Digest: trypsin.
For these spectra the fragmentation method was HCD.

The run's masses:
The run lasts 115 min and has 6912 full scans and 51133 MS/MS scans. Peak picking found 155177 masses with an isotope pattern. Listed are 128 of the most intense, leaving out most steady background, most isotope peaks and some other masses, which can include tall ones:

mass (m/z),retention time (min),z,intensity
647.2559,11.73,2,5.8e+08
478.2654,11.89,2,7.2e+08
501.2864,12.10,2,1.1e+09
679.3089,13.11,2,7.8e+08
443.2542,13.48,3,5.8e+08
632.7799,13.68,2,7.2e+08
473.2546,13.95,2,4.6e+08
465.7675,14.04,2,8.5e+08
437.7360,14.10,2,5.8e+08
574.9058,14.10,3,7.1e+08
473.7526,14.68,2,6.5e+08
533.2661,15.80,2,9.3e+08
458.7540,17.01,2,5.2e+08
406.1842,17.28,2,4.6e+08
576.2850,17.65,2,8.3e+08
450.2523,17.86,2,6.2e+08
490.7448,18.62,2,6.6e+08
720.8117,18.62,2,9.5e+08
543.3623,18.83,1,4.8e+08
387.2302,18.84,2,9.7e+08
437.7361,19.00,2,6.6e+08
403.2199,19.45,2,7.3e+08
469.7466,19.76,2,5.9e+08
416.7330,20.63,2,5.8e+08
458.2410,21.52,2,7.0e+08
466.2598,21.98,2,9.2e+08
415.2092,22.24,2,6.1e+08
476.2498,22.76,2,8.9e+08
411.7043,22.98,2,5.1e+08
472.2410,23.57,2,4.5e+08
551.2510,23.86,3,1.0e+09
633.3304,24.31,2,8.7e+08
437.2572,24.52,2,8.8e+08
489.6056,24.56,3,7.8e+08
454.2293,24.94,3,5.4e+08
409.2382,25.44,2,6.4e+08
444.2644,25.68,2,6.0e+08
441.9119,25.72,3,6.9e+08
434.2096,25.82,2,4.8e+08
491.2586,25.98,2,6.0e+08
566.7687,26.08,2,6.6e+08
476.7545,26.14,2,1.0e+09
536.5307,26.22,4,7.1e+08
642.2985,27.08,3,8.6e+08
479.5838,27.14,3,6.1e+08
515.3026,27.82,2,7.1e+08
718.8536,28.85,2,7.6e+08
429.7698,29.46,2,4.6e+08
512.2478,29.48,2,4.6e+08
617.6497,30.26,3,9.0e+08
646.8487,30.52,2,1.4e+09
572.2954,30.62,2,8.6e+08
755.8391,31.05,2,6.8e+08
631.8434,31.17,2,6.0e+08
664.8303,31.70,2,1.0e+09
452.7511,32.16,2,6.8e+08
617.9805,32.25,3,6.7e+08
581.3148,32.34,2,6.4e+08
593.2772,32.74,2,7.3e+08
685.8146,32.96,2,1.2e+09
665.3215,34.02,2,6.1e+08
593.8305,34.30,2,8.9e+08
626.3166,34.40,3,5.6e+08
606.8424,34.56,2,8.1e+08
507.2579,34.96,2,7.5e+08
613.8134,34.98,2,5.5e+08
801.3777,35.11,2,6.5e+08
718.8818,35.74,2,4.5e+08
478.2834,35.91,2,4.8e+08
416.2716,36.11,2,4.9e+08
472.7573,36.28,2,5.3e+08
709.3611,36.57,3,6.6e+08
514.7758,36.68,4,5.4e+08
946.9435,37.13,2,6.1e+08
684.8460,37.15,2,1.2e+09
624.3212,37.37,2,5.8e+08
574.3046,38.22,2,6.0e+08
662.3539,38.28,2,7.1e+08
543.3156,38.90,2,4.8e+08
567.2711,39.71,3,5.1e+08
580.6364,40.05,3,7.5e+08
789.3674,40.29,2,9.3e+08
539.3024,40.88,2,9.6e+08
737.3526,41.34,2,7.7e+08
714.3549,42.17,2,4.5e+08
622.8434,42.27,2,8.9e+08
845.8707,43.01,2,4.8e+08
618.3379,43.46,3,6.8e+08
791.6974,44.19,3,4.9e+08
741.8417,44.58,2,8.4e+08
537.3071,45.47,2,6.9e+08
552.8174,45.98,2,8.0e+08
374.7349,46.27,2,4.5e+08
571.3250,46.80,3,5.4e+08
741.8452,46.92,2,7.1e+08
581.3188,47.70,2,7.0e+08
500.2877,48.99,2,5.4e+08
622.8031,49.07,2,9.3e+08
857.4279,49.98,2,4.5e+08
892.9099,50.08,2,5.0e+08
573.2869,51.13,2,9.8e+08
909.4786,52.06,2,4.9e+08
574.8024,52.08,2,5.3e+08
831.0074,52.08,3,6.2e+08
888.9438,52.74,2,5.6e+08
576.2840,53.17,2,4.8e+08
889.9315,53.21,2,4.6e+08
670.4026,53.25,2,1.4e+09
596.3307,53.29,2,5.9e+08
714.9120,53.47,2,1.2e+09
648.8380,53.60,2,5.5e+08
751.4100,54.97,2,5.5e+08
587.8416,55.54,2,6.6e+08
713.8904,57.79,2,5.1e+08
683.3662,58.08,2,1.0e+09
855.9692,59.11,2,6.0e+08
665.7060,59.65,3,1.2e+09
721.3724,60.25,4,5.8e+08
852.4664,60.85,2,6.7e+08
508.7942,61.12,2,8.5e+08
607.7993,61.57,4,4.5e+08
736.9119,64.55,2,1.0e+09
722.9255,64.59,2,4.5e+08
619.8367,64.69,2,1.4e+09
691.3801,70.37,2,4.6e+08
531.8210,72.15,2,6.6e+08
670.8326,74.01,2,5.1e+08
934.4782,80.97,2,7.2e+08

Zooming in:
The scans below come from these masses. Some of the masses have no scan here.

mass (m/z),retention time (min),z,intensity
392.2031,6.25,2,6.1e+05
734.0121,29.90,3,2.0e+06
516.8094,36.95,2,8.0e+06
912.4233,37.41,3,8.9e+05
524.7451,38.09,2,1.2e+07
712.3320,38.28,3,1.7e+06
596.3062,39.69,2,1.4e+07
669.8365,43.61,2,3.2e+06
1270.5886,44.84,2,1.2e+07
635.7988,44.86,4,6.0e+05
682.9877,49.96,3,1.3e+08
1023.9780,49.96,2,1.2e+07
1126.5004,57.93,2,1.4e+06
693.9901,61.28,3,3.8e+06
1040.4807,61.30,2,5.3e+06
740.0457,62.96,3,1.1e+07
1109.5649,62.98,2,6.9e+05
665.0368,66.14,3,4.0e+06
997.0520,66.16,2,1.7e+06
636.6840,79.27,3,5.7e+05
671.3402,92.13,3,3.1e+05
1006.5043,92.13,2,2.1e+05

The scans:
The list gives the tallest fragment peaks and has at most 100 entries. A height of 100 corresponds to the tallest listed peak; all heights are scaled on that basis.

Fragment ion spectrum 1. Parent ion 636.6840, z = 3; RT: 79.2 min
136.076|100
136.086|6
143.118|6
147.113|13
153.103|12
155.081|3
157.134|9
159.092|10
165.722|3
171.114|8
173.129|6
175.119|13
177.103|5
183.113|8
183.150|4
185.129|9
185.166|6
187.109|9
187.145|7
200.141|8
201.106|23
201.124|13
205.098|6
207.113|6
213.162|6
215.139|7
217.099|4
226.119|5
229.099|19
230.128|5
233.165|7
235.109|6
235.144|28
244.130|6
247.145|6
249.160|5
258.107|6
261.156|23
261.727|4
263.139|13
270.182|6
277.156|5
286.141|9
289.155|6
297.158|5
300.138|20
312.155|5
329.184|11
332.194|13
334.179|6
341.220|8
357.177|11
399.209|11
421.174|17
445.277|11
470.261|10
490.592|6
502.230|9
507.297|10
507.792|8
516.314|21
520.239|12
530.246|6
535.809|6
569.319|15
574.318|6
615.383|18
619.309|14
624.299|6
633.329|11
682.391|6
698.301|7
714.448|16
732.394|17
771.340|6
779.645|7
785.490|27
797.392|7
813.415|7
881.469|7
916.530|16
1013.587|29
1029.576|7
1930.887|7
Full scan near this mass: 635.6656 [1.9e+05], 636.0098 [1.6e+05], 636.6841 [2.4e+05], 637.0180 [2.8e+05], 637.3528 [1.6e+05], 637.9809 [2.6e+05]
Peak labels:
147.113 y1 +K
261.156 y2 +N
332.194 y3 +A
445.277 y4 +L
516.314 y5 +A
615.383 y6 +V
714.448 y7 +V
785.490 y8 +A
916.530 y9 +M
1013.587 y10 +P
507.297 y10^2
263.139 b2 +VY
334.179 b3 +A
520.239 b5 +AD
619.309 b6 +V
732.394 b7 +L
244.130 y2-17
502.230 b5-18
235.144 a2
143.118 int. AV-28
157.134 int. AL-28
171.114 int. AV
185.129 int. AL
185.166 int. VL-28
201.106 int. PM-28
207.113 int. YA-28
213.162 int. VL
229.099 int. PM
235.109 int. YA
249.160 int. LY-28
258.107 int. AAD
270.182 int. AVV
277.156 int. LY
286.141 int. ADV
300.138 int. PMA
341.220 int. AVVA
357.177 int. AADV
399.209 int. PMAV
421.174 int. YAAD
136.076 immonium Y
Sequence: VYAADVLYPMAVVALANK
Conf.: 99%

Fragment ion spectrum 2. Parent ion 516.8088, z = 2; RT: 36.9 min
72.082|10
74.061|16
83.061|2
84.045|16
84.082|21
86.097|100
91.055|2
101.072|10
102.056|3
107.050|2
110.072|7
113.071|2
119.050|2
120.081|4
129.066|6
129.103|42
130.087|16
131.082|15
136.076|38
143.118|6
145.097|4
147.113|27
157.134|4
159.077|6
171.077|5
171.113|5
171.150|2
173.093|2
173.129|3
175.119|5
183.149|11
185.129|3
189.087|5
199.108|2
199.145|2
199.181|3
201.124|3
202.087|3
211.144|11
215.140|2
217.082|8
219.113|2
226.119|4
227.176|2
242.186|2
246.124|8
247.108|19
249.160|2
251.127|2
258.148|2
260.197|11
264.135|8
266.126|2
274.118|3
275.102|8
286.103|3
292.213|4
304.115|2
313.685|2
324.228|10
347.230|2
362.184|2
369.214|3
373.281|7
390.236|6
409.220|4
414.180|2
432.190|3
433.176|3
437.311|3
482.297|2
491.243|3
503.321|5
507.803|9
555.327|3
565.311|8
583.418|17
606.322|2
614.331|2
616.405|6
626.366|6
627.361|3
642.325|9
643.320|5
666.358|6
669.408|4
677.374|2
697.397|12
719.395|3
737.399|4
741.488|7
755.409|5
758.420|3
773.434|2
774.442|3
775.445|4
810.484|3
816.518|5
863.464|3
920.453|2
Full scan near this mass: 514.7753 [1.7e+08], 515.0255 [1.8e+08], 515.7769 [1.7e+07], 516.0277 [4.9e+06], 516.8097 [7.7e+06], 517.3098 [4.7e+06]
Peak labels:
147.113 y1 +K
260.197 y2 +L
373.281 y3 +I
583.418 y5 +PI
292.213 y5^2
741.488 y7 +GT
129.103 y1-18
130.087 y1-17
242.186 y2-18
274.118 b2-18
275.102 b2-17
432.190 b4-18
433.176 b4-17
642.325 b6-18
755.409 b7-18
101.072 a1
264.135 a2
507.803 parent-18^2
131.082 int. GT-28
159.077 int. GT
171.113 int. TP-28
183.149 int. PI-28
199.108 int. TP
199.181 int. II-28
211.144 int. PI
227.176 int. II
324.228 int. PII
369.214 int. GTPI
437.311 int. PIIL
74.061 immonium T
84.045 immonium Q-17
84.082 immonium K-17
86.097 immonium L/I
136.076 immonium Y
Sequence: QYGTPIILK
Conf.: 99%

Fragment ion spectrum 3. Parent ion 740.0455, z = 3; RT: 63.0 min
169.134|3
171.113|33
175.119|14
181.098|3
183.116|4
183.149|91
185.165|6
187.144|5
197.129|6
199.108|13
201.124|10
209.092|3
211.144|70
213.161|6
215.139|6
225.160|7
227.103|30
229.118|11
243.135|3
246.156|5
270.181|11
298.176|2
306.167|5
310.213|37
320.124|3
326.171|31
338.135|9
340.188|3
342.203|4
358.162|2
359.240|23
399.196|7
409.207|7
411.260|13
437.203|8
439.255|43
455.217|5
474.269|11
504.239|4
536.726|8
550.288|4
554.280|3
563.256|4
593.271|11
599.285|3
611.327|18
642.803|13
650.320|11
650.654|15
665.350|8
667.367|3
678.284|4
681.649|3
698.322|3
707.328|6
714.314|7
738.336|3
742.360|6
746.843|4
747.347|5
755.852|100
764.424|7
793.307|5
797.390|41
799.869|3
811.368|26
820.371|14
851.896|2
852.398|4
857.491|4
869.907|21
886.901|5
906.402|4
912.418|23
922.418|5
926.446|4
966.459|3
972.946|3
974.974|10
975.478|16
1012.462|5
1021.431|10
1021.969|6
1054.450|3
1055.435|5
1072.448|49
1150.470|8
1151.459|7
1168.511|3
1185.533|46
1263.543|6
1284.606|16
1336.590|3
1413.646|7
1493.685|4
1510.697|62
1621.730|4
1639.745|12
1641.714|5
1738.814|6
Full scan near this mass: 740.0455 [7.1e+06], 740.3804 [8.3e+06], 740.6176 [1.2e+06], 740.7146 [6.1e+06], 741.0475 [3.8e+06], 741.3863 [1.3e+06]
Peak labels:
175.119 y1 +R
246.156 y2 +A
359.240 y3 +L
474.269 y4 +D
611.327 y5 +H
306.167 y5^2
797.390 y7 +GE
399.196 y7^2
912.418 y8 +D
1072.448 y9 +C[Carbamidomethyl]
536.726 y9^2
1185.533 y10 +L
593.271 y10^2
1284.606 y11 +V
642.803 y11^2
1413.646 y12 +E
707.328 y12^2
1510.697 y13 +P
755.852 y13^2
1639.745 y14 +E
820.371 y14^2
1738.814 y15 +V
869.907 y15^2
926.446 y16^2 +I
974.974 y17^2 +P
650.320 y17^3
171.113 b2 +GL
270.181 b3 +V
1168.511 y10-17
698.322 y12-18^2
1493.685 y13-17
746.843 y13-18^2
1621.730 y14-18
811.368 y14-18^2
966.459 y17-17^2
169.134 int. VP-28
183.149 int. PI-28
185.165 int. LV-28
197.129 int. VP
199.108 int. EP-28
201.124 int. VE-28
209.092 int. EP-18
211.144 int. PI
213.161 int. LV
227.103 int. EP
229.118 int. VE
310.213 int. LVP
326.171 int. VEP
342.203 int. IVE
439.255 int. PIVE
455.217 int. VEPE
599.285 int. PEVLC[Carbamidomethyl]
665.350 int. PIVEPE
714.314 int. PEVLC[Carbamidomethyl]D
650.654 y17^3+i
747.347 y13-18^2+i
975.478 y17^2+i
Sequence: GLVPIVEPEVLC[Carbamidomethyl]DGEHDLAR
Conf.: 99%

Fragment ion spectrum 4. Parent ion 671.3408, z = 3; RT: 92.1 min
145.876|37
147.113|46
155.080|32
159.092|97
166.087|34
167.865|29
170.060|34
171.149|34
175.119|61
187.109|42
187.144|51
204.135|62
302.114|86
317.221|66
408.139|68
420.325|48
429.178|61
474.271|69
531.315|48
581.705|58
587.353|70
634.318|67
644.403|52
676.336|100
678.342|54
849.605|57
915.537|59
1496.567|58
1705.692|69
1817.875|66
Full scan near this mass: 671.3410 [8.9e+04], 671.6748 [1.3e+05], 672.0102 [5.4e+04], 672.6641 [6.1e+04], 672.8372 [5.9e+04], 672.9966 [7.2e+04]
Peak labels:
147.113 y1 +K
204.135 y2 +G
317.221 y3 +I
531.315 y5 +DV
644.403 y6 +L
302.114 b2 +WD
187.109 y2-17
408.139 int. YED
159.092 immonium W
Sequence: WDIYEDFQGLTLDVIGK
Conf.: 90%

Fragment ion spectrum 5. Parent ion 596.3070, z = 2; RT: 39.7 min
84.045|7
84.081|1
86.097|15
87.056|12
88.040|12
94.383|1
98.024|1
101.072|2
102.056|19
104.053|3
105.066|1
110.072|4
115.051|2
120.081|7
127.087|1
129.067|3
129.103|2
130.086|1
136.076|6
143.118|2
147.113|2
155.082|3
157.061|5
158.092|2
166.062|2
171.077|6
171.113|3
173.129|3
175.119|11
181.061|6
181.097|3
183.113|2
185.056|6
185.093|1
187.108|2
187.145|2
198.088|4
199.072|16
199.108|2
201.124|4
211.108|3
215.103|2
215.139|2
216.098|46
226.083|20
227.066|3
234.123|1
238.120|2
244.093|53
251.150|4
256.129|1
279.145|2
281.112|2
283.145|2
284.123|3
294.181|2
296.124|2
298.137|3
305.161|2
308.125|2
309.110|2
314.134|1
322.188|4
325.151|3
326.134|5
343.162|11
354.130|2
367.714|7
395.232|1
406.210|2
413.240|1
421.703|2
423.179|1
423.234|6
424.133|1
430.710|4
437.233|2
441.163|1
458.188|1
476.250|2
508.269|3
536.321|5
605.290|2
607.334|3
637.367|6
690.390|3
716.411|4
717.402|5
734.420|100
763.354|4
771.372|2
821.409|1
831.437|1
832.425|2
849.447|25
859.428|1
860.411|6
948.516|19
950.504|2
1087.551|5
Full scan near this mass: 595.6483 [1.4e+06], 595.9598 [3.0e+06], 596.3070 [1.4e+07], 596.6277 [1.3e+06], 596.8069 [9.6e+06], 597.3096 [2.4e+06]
Peak labels:
175.119 y1 +R
322.188 y2 +F
423.234 y3 +T
536.321 y4 +L
637.367 y5 +T
734.420 y6 +P
367.714 y6^2
849.447 y7 +D
948.516 y8 +V
244.093 b2 +NE
343.162 b3 +V
458.188 b4 +D
158.092 y1-17
305.161 y2-17
406.210 y3-17
716.411 y6-18
831.437 y7-18
832.425 y7-17
226.083 b2-18
227.066 b2-17
325.151 b3-18
326.134 b3-17
441.163 b4-17
87.056 a1
216.098 a2
171.113 int. PT-28
181.097 int. PT-18
187.108 int. VD-28
187.145 int. TL-28
199.108 int. PT
215.103 int. VD
215.139 int. TL
296.124 int. DPT-18
314.134 int. DPT
413.240 int. PTLT
84.045 immonium E-18
86.097 immonium L/I
88.040 immonium D
102.056 immonium E
120.081 immonium F
Sequence: NEVDPTLTFR
Conf.: 99%
Likely co-fragmented peptide: IHWAVMTSPGTEEATR [z=3] - b2 251.150, b3 437.233, y4 476.250, b4 508.269, y5 605.290, b5 607.334, y7 763.354, y8 860.411

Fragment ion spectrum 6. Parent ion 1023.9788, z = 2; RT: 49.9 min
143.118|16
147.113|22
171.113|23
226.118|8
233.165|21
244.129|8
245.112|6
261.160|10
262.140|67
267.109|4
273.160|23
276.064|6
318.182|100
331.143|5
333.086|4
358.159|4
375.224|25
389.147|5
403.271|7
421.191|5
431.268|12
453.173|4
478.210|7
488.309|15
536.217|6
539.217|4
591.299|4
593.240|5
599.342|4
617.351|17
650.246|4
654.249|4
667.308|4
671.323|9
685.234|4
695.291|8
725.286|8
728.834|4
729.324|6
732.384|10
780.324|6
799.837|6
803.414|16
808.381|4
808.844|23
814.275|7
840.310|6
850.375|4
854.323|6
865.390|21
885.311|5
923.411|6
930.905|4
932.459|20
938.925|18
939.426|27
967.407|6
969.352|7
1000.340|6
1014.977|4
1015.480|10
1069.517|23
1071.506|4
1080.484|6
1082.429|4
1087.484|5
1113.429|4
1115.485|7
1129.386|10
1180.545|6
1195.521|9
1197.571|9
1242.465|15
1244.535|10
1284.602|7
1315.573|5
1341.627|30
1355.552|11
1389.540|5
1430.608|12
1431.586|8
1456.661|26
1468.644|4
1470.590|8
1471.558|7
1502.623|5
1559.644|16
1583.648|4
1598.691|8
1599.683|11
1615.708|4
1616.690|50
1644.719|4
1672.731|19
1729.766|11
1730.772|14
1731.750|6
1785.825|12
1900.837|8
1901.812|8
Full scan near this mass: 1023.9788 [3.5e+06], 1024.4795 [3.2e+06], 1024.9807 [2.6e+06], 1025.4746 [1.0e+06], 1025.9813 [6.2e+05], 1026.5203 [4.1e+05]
Peak labels:
147.113 y1 +K
262.140 y2 +D
375.224 y3 +I
488.309 y4 +L
617.351 y5 +E
732.384 y6 +D
803.414 y7 +A
932.459 y8 +E
1069.517 y9 +H
1197.571 y10 +Q
1284.602 y11 +S
1341.627 y12 +G
671.323 y12^2
1456.661 y13 +D
728.834 y13^2
1616.690 y14 +C[Carbamidomethyl]
808.844 y14^2
1729.766 y15 +I
865.390 y15^2
938.925 y16^2 +F
171.113 b2 +GI
318.182 b3 +F
431.268 b4 +I
591.299 b5 +C[Carbamidomethyl]
850.375 b8 +DGS
1115.485 b10 +QH
1244.535 b11 +E
1315.573 b12 +A
1430.608 b13 +D
1559.644 b14 +E
780.324 b14^2
1672.731 b15 +L
1785.825 b16 +I
1900.837 b17 +D
244.129 y2-18
245.112 y2-17
599.342 y5-18
1180.545 y10-17
1598.691 y14-18
1599.683 y14-17
799.837 y14-18^2
143.118 a2
403.271 a4
1014.977 parent-18^2
233.165 int. IF-28
261.160 int. IF
267.109 int. HE
276.064 int. C[Carbamidomethyl]D
333.086 int. C[Carbamidomethyl]DG
358.159 int. DEL
389.147 int. IC[Carbamidomethyl]D
421.191 int. FIC[Carbamidomethyl]
453.173 int. HEAD
536.217 int. FIC[Carbamidomethyl]D
939.426 y16^2+i
1015.480 parent-18^2+i
1730.772 y15+i
Sequence: GIFIC[Carbamidomethyl]DGSQHEADELIDK
Conf.: 99%

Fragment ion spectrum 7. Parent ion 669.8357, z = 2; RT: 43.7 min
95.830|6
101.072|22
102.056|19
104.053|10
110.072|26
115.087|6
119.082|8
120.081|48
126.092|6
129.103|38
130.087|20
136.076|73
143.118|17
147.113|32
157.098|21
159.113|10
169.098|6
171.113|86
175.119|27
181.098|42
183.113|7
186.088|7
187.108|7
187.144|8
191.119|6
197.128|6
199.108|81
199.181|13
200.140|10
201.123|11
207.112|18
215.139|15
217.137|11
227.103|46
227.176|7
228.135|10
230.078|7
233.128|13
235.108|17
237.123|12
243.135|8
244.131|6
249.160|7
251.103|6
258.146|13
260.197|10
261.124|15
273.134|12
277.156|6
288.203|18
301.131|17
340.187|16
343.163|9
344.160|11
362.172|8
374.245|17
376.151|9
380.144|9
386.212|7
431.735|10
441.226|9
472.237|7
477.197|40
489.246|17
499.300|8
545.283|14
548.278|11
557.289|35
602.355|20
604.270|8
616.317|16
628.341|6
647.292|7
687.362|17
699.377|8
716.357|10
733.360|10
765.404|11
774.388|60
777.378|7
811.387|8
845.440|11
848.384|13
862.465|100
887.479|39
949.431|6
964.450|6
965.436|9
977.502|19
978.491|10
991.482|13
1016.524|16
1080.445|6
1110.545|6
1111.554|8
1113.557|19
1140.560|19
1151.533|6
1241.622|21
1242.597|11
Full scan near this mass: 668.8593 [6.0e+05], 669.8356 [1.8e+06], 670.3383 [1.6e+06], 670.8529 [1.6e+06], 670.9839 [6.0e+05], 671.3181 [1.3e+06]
Peak labels:
147.113 y1 +K
260.197 y2 +L
374.245 y3 +N
602.355 y5 +LD
765.404 y6 +Y
862.465 y7 +P
431.735 y7^2
977.502 y8 +D
489.246 y8^2
1140.560 y9 +Y
1241.622 y10 +T
199.108 b2 +PT
362.172 b3 +Y
477.197 b4 +D
965.436 b8
129.103 y1-18
130.087 y1-17
472.237 y4-17
845.440 y7-17
181.098 b2-18
344.160 b3-18
171.113 a2
343.163 int. LDN
376.151 int. YDP
380.144 int. TYD
716.357 int. PYLDNL
136.076 immonium Y
Sequence: PTYDPYLDNLK
Conf.: 99%

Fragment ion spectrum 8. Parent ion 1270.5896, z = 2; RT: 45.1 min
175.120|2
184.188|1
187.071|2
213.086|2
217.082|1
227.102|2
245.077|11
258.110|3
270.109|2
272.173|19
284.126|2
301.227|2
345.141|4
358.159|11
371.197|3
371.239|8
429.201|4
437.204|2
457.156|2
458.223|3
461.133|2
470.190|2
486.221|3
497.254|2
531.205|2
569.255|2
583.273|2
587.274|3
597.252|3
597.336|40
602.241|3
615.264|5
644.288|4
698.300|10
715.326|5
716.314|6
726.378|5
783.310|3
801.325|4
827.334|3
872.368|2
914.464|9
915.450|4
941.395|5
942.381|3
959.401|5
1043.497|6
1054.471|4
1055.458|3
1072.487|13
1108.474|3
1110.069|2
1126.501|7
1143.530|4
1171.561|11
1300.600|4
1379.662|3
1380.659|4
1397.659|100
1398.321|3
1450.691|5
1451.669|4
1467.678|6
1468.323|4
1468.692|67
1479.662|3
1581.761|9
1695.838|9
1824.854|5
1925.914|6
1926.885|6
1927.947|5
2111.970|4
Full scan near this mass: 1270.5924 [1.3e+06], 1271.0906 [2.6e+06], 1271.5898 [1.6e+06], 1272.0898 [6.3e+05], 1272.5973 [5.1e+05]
Peak labels:
175.120 y1 +R
272.173 y2 +P
371.239 y3 +V
597.336 y5 +PE
726.378 y6 +E
914.464 y8 +ST
1043.497 y9 +E
1171.561 y11 +GA
1300.600 y12 +E
1397.659 y13 +P
1468.692 y14 +A
1581.761 y15 +I
1695.838 y16 +N
1824.854 y17 +E
1925.914 y18 +T
2111.970 y20 +GE
245.077 b2 +DE
358.159 b3 +L
429.201 b4 +A
486.221 b5 +G
615.264 b6 +E
716.314 b7 +T
959.401 b9 +EN
1072.487 b10 +I
1143.530 b11 +A
1379.662 y13-18
1450.691 y14-18
1451.669 y14-17
597.252 b6-18
698.300 b7-18
827.334 b8-18
941.395 b9-18
942.381 b9-17
1054.471 b10-18
1055.458 b10-17
1126.501 b11-17
1479.662 b15-18
217.082 a2
458.223 a5
187.071 int. GE
227.102 int. PE
258.110 int. AGE
284.126 int. PEG
345.141 int. TEN
1380.659 y13-18+i
Sequence: DELAGETENIAPEGAESTEPEVPR
Conf.: 99%

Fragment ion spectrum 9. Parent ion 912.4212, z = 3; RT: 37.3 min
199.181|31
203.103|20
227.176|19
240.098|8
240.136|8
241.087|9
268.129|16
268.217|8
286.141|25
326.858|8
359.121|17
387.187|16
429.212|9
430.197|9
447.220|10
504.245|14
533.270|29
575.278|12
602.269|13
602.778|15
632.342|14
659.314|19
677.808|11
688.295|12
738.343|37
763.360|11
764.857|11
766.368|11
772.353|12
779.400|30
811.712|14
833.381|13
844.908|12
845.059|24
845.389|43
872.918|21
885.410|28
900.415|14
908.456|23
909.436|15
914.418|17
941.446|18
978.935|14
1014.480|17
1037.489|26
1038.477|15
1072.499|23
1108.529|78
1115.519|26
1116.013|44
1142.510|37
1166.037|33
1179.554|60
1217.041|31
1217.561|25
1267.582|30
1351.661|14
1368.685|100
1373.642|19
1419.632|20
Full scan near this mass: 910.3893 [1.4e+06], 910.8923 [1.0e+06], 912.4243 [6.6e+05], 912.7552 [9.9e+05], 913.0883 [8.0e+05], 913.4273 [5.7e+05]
Peak labels:
533.270 y5
632.342 y6 +V
779.400 y7 +F
908.456 y8 +E
1037.489 y9 +E
1108.529 y10 +A
1179.554 y11 +A
1373.642 y13 +GH
766.368 y15^2 +SA
872.918 y18^2 +GGV
941.446 y19^2 +H
1115.519 y23^2
1166.037 y24^2 +T
845.059 y26^3 +TT
203.103 b2 +TT
602.778 b13^2
1419.632 b16 +SAG
914.418 b20^2
978.935 b21^2 +E
286.141 b3-18
387.187 b4-18
575.278 b6-18
845.389 y26^3+i
1116.013 y23^2+i
Sequence: TTTTTSSSSHGGVSAGHAAEEFVASAER
Conf.: 99%

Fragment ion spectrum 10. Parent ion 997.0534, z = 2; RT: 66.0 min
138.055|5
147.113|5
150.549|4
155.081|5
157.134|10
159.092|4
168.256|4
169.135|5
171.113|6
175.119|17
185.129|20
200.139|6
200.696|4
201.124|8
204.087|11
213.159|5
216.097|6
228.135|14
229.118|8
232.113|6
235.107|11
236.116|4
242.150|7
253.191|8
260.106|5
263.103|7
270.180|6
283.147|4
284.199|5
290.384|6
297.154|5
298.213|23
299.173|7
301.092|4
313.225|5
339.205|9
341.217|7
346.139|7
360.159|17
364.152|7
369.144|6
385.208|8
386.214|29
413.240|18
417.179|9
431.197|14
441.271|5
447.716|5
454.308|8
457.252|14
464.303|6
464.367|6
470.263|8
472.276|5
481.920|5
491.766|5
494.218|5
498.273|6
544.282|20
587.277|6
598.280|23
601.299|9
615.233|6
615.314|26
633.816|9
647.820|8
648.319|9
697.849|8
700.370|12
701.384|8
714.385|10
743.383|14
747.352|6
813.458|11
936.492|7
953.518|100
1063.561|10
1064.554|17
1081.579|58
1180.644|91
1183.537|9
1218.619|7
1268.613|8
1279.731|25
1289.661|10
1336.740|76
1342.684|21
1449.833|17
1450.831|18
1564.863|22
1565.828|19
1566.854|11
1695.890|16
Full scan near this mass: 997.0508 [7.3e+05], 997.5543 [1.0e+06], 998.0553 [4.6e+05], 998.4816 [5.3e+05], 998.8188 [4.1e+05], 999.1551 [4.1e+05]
Peak labels:
175.119 y1 +R
386.214 y3 +PN
457.252 y4 +A
615.314 y6 +GT
743.383 y7 +Q
953.518 y9 +PL
1081.579 y10 +Q
1180.644 y11 +V
1279.731 y12 +V
1336.740 y13 +G
1449.833 y14 +L
1564.863 y15 +D
1695.890 y16 +M
185.129 b2 +LA
298.213 b3 +I
544.282 b5 +MD
714.385 b7 +LG
813.458 b8 +V
936.492 y9-17
1063.561 y10-18
1064.554 y10-17
157.134 a2
171.113 int. LG
200.139 int. VQ-28
201.124 int. DL-28
228.135 int. VQ
229.118 int. DL
242.150 int. LQ
270.180 int. LGV
299.173 int. LQG
339.205 int. QPL
360.159 int. IMD
385.208 int. DLGV
417.179 int. MDLG
431.197 int. AIMD
1450.831 y14+i
Sequence: LAIMDLGVVQPLQGTAPNR
Conf.: 99%

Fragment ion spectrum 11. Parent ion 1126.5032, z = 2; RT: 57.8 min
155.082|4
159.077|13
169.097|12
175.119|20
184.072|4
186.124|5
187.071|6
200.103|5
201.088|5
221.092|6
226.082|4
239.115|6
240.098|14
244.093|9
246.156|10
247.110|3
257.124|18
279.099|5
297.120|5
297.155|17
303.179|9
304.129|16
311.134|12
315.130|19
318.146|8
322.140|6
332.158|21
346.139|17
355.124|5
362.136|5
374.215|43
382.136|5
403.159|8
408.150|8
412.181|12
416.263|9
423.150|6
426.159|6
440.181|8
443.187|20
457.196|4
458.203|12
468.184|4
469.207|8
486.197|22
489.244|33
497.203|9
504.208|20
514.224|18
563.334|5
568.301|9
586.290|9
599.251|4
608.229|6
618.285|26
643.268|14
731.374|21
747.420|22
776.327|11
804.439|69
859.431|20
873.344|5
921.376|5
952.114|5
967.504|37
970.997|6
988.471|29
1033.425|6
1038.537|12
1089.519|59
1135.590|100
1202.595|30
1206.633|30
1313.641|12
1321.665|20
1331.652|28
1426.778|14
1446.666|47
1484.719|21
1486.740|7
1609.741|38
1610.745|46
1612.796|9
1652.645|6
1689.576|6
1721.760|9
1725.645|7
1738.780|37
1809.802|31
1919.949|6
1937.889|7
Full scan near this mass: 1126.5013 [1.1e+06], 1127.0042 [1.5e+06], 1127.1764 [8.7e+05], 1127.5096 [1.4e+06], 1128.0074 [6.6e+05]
Peak labels:
175.119 y1 +R
246.156 y2 +A
374.215 y3 +Q
489.244 y4 +D
618.285 y5 +E
731.374 y6 +L
859.431 y7 +Q
988.471 y8 +E
1089.519 y9 +T
1202.595 y10 +L
1331.652 y11 +E
1446.666 y12 +D
1609.741 y13 +Y
1738.780 y14 +E
1809.802 y15 +A
1937.889 y16 +Q
187.071 b2 +AD
315.130 b3 +Q
443.187 b4 +Q
514.224 b5 +A
643.268 b6 +E
921.376 b8 +YD
1313.641 y11-18
1721.760 y14-17
297.120 b3-18
426.159 b4-17
497.203 b5-17
159.077 a2
200.103 int. QA
201.088 int. AE
244.093 int. DQ
257.124 int. QQ
279.099 int. YD
1610.745 y13+i
Sequence: ADQQAEYDELTEQLEDQAR
Conf.: 99%

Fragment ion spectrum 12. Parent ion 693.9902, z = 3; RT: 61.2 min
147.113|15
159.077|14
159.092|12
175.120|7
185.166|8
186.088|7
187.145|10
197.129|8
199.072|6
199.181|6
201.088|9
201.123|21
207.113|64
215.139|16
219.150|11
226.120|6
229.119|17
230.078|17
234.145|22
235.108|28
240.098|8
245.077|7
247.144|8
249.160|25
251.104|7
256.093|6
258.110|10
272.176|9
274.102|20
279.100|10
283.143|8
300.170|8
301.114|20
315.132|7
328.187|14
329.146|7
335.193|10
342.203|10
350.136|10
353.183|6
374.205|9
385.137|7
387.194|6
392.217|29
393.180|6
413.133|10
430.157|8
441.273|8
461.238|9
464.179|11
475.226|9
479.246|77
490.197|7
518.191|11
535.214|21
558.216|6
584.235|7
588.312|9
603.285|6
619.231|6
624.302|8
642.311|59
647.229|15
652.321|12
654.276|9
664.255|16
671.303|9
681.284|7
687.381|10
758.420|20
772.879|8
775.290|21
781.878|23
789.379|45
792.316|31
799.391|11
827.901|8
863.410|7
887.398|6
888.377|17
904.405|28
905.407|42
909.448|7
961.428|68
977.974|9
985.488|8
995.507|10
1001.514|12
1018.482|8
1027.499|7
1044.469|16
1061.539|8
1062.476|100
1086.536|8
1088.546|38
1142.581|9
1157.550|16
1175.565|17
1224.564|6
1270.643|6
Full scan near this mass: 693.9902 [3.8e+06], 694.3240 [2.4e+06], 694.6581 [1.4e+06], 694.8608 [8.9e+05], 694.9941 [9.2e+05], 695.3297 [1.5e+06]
Peak labels:
147.113 y1 +K
234.145 y2 +S
335.193 y3 +T
392.217 y4 +G
479.246 y5 +S
642.311 y6 +Y
789.379 y7 +F
904.405 y8 +D
961.428 y9 +G
1062.476 y10 +T
1175.565 y11 +L
235.108 b2 +AY
350.136 b3 +D
464.179 b4 +N
535.214 b5 +A
664.255 b6 +E
792.316 b7 +Q
905.407 b8 +L
1018.482 b9 +L
159.092 y3-18^2
374.205 y4-18
461.238 y5-18
624.302 y6-18
1044.469 y10-18
1157.550 y11-18
1270.643 y12-18
518.191 b5-17
647.229 b6-17
775.290 b7-17
887.398 b8-18
888.377 b8-17
207.113 a2
159.077 int. TG
186.088 int. NA
187.145 int. LT-28
197.129 int. LT-18
201.088 int. AE
215.139 int. LT
230.078 int. DN
240.098 int. EQ-18
251.104 int. YS
256.093 int. TGD-18
258.110 int. EQ
274.102 int. TGD
279.100 int. YD
301.114 int. DNA
315.132 int. NAE
329.146 int. AEQ
430.157 int. DNAE
Sequence: AYDNAEQLLTGDFYSGTSK
Conf.: 99%

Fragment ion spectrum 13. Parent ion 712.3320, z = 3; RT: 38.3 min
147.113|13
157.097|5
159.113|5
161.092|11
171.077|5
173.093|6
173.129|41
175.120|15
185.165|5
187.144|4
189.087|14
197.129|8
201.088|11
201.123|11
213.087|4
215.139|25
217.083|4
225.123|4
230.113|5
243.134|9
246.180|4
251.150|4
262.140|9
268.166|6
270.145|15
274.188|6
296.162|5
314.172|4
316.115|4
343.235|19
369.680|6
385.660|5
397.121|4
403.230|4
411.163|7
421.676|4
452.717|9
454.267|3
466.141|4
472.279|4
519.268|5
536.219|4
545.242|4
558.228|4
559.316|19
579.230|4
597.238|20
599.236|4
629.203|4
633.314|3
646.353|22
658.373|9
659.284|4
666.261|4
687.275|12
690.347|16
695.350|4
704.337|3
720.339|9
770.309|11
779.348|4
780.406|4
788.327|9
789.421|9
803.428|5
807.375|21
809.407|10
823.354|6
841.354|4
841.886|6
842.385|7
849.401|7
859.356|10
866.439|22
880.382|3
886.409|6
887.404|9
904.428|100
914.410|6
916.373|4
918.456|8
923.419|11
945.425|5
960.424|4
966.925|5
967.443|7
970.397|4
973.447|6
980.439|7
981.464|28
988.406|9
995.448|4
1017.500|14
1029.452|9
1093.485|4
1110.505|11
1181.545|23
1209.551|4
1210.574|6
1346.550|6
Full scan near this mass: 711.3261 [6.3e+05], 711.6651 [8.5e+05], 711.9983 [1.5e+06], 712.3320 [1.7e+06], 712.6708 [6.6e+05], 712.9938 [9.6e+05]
Peak labels:
147.113 y1 +K
246.180 y2 +V
343.235 y3 +P
472.279 y4 +E
559.316 y5 +S
658.373 y6 +V
789.421 y7 +M
918.456 y8 +E
411.163 b4
558.228 b5 +F
687.275 b6 +E
788.327 b7 +T
859.356 b8 +A
988.406 b9 +E
1346.550 b12 +TQE
454.267 y4-18
770.309 b7-18
385.660 b7-18^2
841.354 b8-18
970.397 b9-18
536.219 b10-18^2
823.354 b15-18^2
659.284 a6
Sequence: HGTDFETAETQEMVSEPVK
Conf.: 90%

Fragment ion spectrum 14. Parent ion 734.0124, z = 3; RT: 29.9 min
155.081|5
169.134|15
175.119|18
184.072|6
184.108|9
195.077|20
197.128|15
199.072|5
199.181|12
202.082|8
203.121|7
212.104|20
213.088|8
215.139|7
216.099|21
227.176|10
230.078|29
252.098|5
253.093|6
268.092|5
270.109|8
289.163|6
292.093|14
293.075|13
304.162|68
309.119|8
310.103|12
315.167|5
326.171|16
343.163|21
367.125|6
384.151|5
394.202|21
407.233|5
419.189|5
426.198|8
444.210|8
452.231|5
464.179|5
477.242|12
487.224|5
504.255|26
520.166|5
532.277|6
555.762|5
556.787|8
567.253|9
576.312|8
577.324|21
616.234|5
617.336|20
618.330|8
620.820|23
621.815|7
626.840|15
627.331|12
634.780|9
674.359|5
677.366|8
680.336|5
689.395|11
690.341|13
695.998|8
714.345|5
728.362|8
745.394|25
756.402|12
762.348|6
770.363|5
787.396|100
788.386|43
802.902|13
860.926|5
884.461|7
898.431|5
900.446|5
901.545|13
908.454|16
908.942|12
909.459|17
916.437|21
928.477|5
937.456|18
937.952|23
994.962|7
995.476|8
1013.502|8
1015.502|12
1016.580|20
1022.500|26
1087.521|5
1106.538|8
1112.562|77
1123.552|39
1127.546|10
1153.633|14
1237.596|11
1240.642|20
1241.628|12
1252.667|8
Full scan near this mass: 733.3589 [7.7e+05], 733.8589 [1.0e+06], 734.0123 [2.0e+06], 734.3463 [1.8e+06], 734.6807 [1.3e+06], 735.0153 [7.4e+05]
Peak labels:
175.119 y1 +R
304.162 y2 +E
419.189 y3 +D
532.277 y4 +I
690.341 y6 +GT
787.396 y7 +P
394.202 y7^2
916.437 y8 +E
1015.502 y9 +V
1112.562 y10 +P
556.787 y10^2
1240.642 y11 +K
802.902 y15^2
908.942 y17^2 +PD
937.456 y18^2 +G
994.962 y19^2 +D
695.998 y20^3 +P
212.104 b2 +NP
384.151 b4 +DG
770.363 y7-17
898.431 y8-18
195.077 b2-17
309.119 b3-18
310.103 b3-17
367.125 b4-17
464.179 b5-17
184.108 a2
184.072 int. GSG-18
202.082 int. GSG
270.109 int. PDG
326.171 int. PVE
937.952 y18^2+i
Sequence: NPDGPDGSGYKPVEPGTIDER
Conf.: 99%
Likely co-fragmented peptide: SQVHDIVLVGGSTR [z=2] - b2 216.099, b3 315.167, y5 477.242, b5 567.253, y6 576.312, b6 680.336, y7 689.395, y9 901.545, y10 1016.580, y11 1153.633

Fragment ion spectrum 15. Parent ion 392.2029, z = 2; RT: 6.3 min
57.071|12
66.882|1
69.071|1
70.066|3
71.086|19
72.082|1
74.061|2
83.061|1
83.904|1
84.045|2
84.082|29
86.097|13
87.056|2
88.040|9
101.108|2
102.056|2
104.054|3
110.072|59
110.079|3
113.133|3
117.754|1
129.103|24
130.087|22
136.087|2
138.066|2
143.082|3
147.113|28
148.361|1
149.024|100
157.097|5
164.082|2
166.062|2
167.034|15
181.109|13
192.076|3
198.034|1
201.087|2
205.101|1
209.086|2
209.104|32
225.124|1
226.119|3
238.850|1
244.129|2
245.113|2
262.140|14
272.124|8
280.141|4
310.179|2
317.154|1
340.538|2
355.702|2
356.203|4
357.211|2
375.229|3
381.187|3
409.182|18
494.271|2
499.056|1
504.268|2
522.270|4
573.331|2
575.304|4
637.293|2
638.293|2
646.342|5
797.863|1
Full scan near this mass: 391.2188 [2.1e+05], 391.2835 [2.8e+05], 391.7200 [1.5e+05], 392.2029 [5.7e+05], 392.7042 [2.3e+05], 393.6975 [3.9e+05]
Peak labels:
147.113 y1 +K
262.140 y2 +D
504.268 y4 +EI
575.304 y5 +A
646.342 y6 +A
209.104 b2 +HA
280.141 b3 +A
409.182 b4 +E
522.270 b5 +I
637.293 b6 +D
129.103 y1-18
130.087 y1-17
244.129 y2-18
245.113 y2-17
357.211 y3-18
181.109 a2
381.187 a4
494.271 a5
143.082 int. AA
201.087 int. AE
272.124 int. AAE
84.045 immonium E-18
84.082 immonium K-17
86.097 immonium L/I
88.040 immonium D
101.108 immonium K
102.056 immonium E
110.072 immonium H
Sequence: HAAEIDK
Conf.: 99%

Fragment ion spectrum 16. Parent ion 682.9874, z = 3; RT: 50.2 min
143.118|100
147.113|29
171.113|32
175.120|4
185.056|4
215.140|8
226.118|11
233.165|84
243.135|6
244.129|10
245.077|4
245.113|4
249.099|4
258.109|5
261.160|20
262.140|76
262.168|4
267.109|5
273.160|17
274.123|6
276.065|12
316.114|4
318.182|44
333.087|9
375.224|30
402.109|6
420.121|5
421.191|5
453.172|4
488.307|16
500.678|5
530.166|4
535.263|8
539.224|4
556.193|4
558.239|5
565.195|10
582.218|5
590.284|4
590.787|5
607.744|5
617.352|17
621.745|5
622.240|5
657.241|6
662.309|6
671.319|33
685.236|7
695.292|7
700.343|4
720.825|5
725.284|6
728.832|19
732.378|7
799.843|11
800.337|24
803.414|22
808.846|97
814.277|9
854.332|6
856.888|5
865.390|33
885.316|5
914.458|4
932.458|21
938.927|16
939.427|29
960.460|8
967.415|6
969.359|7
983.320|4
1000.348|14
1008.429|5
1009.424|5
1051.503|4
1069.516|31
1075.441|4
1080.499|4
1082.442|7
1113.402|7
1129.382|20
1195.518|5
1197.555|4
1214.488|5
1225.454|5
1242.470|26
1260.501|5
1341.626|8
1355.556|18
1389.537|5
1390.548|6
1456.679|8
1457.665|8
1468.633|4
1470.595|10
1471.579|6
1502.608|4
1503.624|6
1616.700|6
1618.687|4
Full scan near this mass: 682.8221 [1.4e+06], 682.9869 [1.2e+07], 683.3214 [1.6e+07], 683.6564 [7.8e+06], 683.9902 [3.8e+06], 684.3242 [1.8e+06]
The same neutral mass as scan 6, in a different charge state and at about the same time. Shared peaks include that scan's y9, y12, y12^2, y13^2, y14, y14^2, y15^2 and y16^2.
Peak labels:
147.113 y1 +K
262.140 y2 +D
375.224 y3 +I
488.307 y4 +L
617.352 y5 +E
732.378 y6 +D
803.414 y7 +A
932.458 y8 +E
1069.516 y9 +H
535.263 y9^2
1341.626 y12 +GSQ
671.319 y12^2
728.832 y13^2 +D
1616.700 y14 +C[Carbamidomethyl]
808.846 y14^2
865.390 y15^2 +I
938.927 y16^2 +F
171.113 b2 +GI
318.182 b3 +F
244.129 y2-18
245.113 y2-17
1051.503 y9-18
590.284 y10-18^2
662.309 y12-18^2
799.843 y14-18^2
800.337 y14-17^2
143.118 a2
215.140 int. EL-28
233.165 int. IF-28
243.135 int. EL
245.077 int. DE
249.099 int. HE-18
261.160 int. IF
267.109 int. HE
274.123 int. IC[Carbamidomethyl]
276.065 int. C[Carbamidomethyl]D
316.114 int. EAD
333.087 int. C[Carbamidomethyl]DG
420.121 int. C[Carbamidomethyl]DGS
421.191 int. FIC[Carbamidomethyl]
453.172 int. HEAD
590.787 y10-18^2+i
939.427 y16^2+i
Sequence: GIFIC[Carbamidomethyl]DGSQHEADELIDK
Conf.: 99%

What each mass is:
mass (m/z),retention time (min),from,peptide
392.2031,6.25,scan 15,HAAEIDK
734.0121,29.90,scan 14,NPDGPDGSGYKPVEPGTIDER
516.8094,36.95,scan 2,QYGTPIILK
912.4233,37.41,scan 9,TTTTTSSSSHGGVSAGHAAEEFVASAER
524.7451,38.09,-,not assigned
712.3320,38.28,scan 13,HGTDFETAETQEMVSEPVK
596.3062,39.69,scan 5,NEVDPTLTFR
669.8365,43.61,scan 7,PTYDPYLDNLK
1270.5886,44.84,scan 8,DELAGETENIAPEGAESTEPEVPR
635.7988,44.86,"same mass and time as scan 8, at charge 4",DELAGETENIAPEGAESTEPEVPR
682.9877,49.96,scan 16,GIFIC[Carbamidomethyl]DGSQHEADELIDK
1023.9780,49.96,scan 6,GIFIC[Carbamidomethyl]DGSQHEADELIDK
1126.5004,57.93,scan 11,ADQQAEYDELTEQLEDQAR
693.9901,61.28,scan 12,AYDNAEQLLTGDFYSGTSK
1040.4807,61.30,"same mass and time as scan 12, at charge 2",AYDNAEQLLTGDFYSGTSK
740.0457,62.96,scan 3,GLVPIVEPEVLC[Carbamidomethyl]DGEHDLAR
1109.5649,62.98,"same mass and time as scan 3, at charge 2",GLVPIVEPEVLC[Carbamidomethyl]DGEHDLAR
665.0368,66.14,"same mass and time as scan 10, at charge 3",LAIMDLGVVQPLQGTAPNR
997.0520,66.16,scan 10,LAIMDLGVVQPLQGTAPNR
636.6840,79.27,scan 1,VYAADVLYPMAVVALANK
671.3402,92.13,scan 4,WDIYEDFQGLTLDVIGK
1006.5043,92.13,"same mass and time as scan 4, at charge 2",WDIYEDFQGLTLDVIGK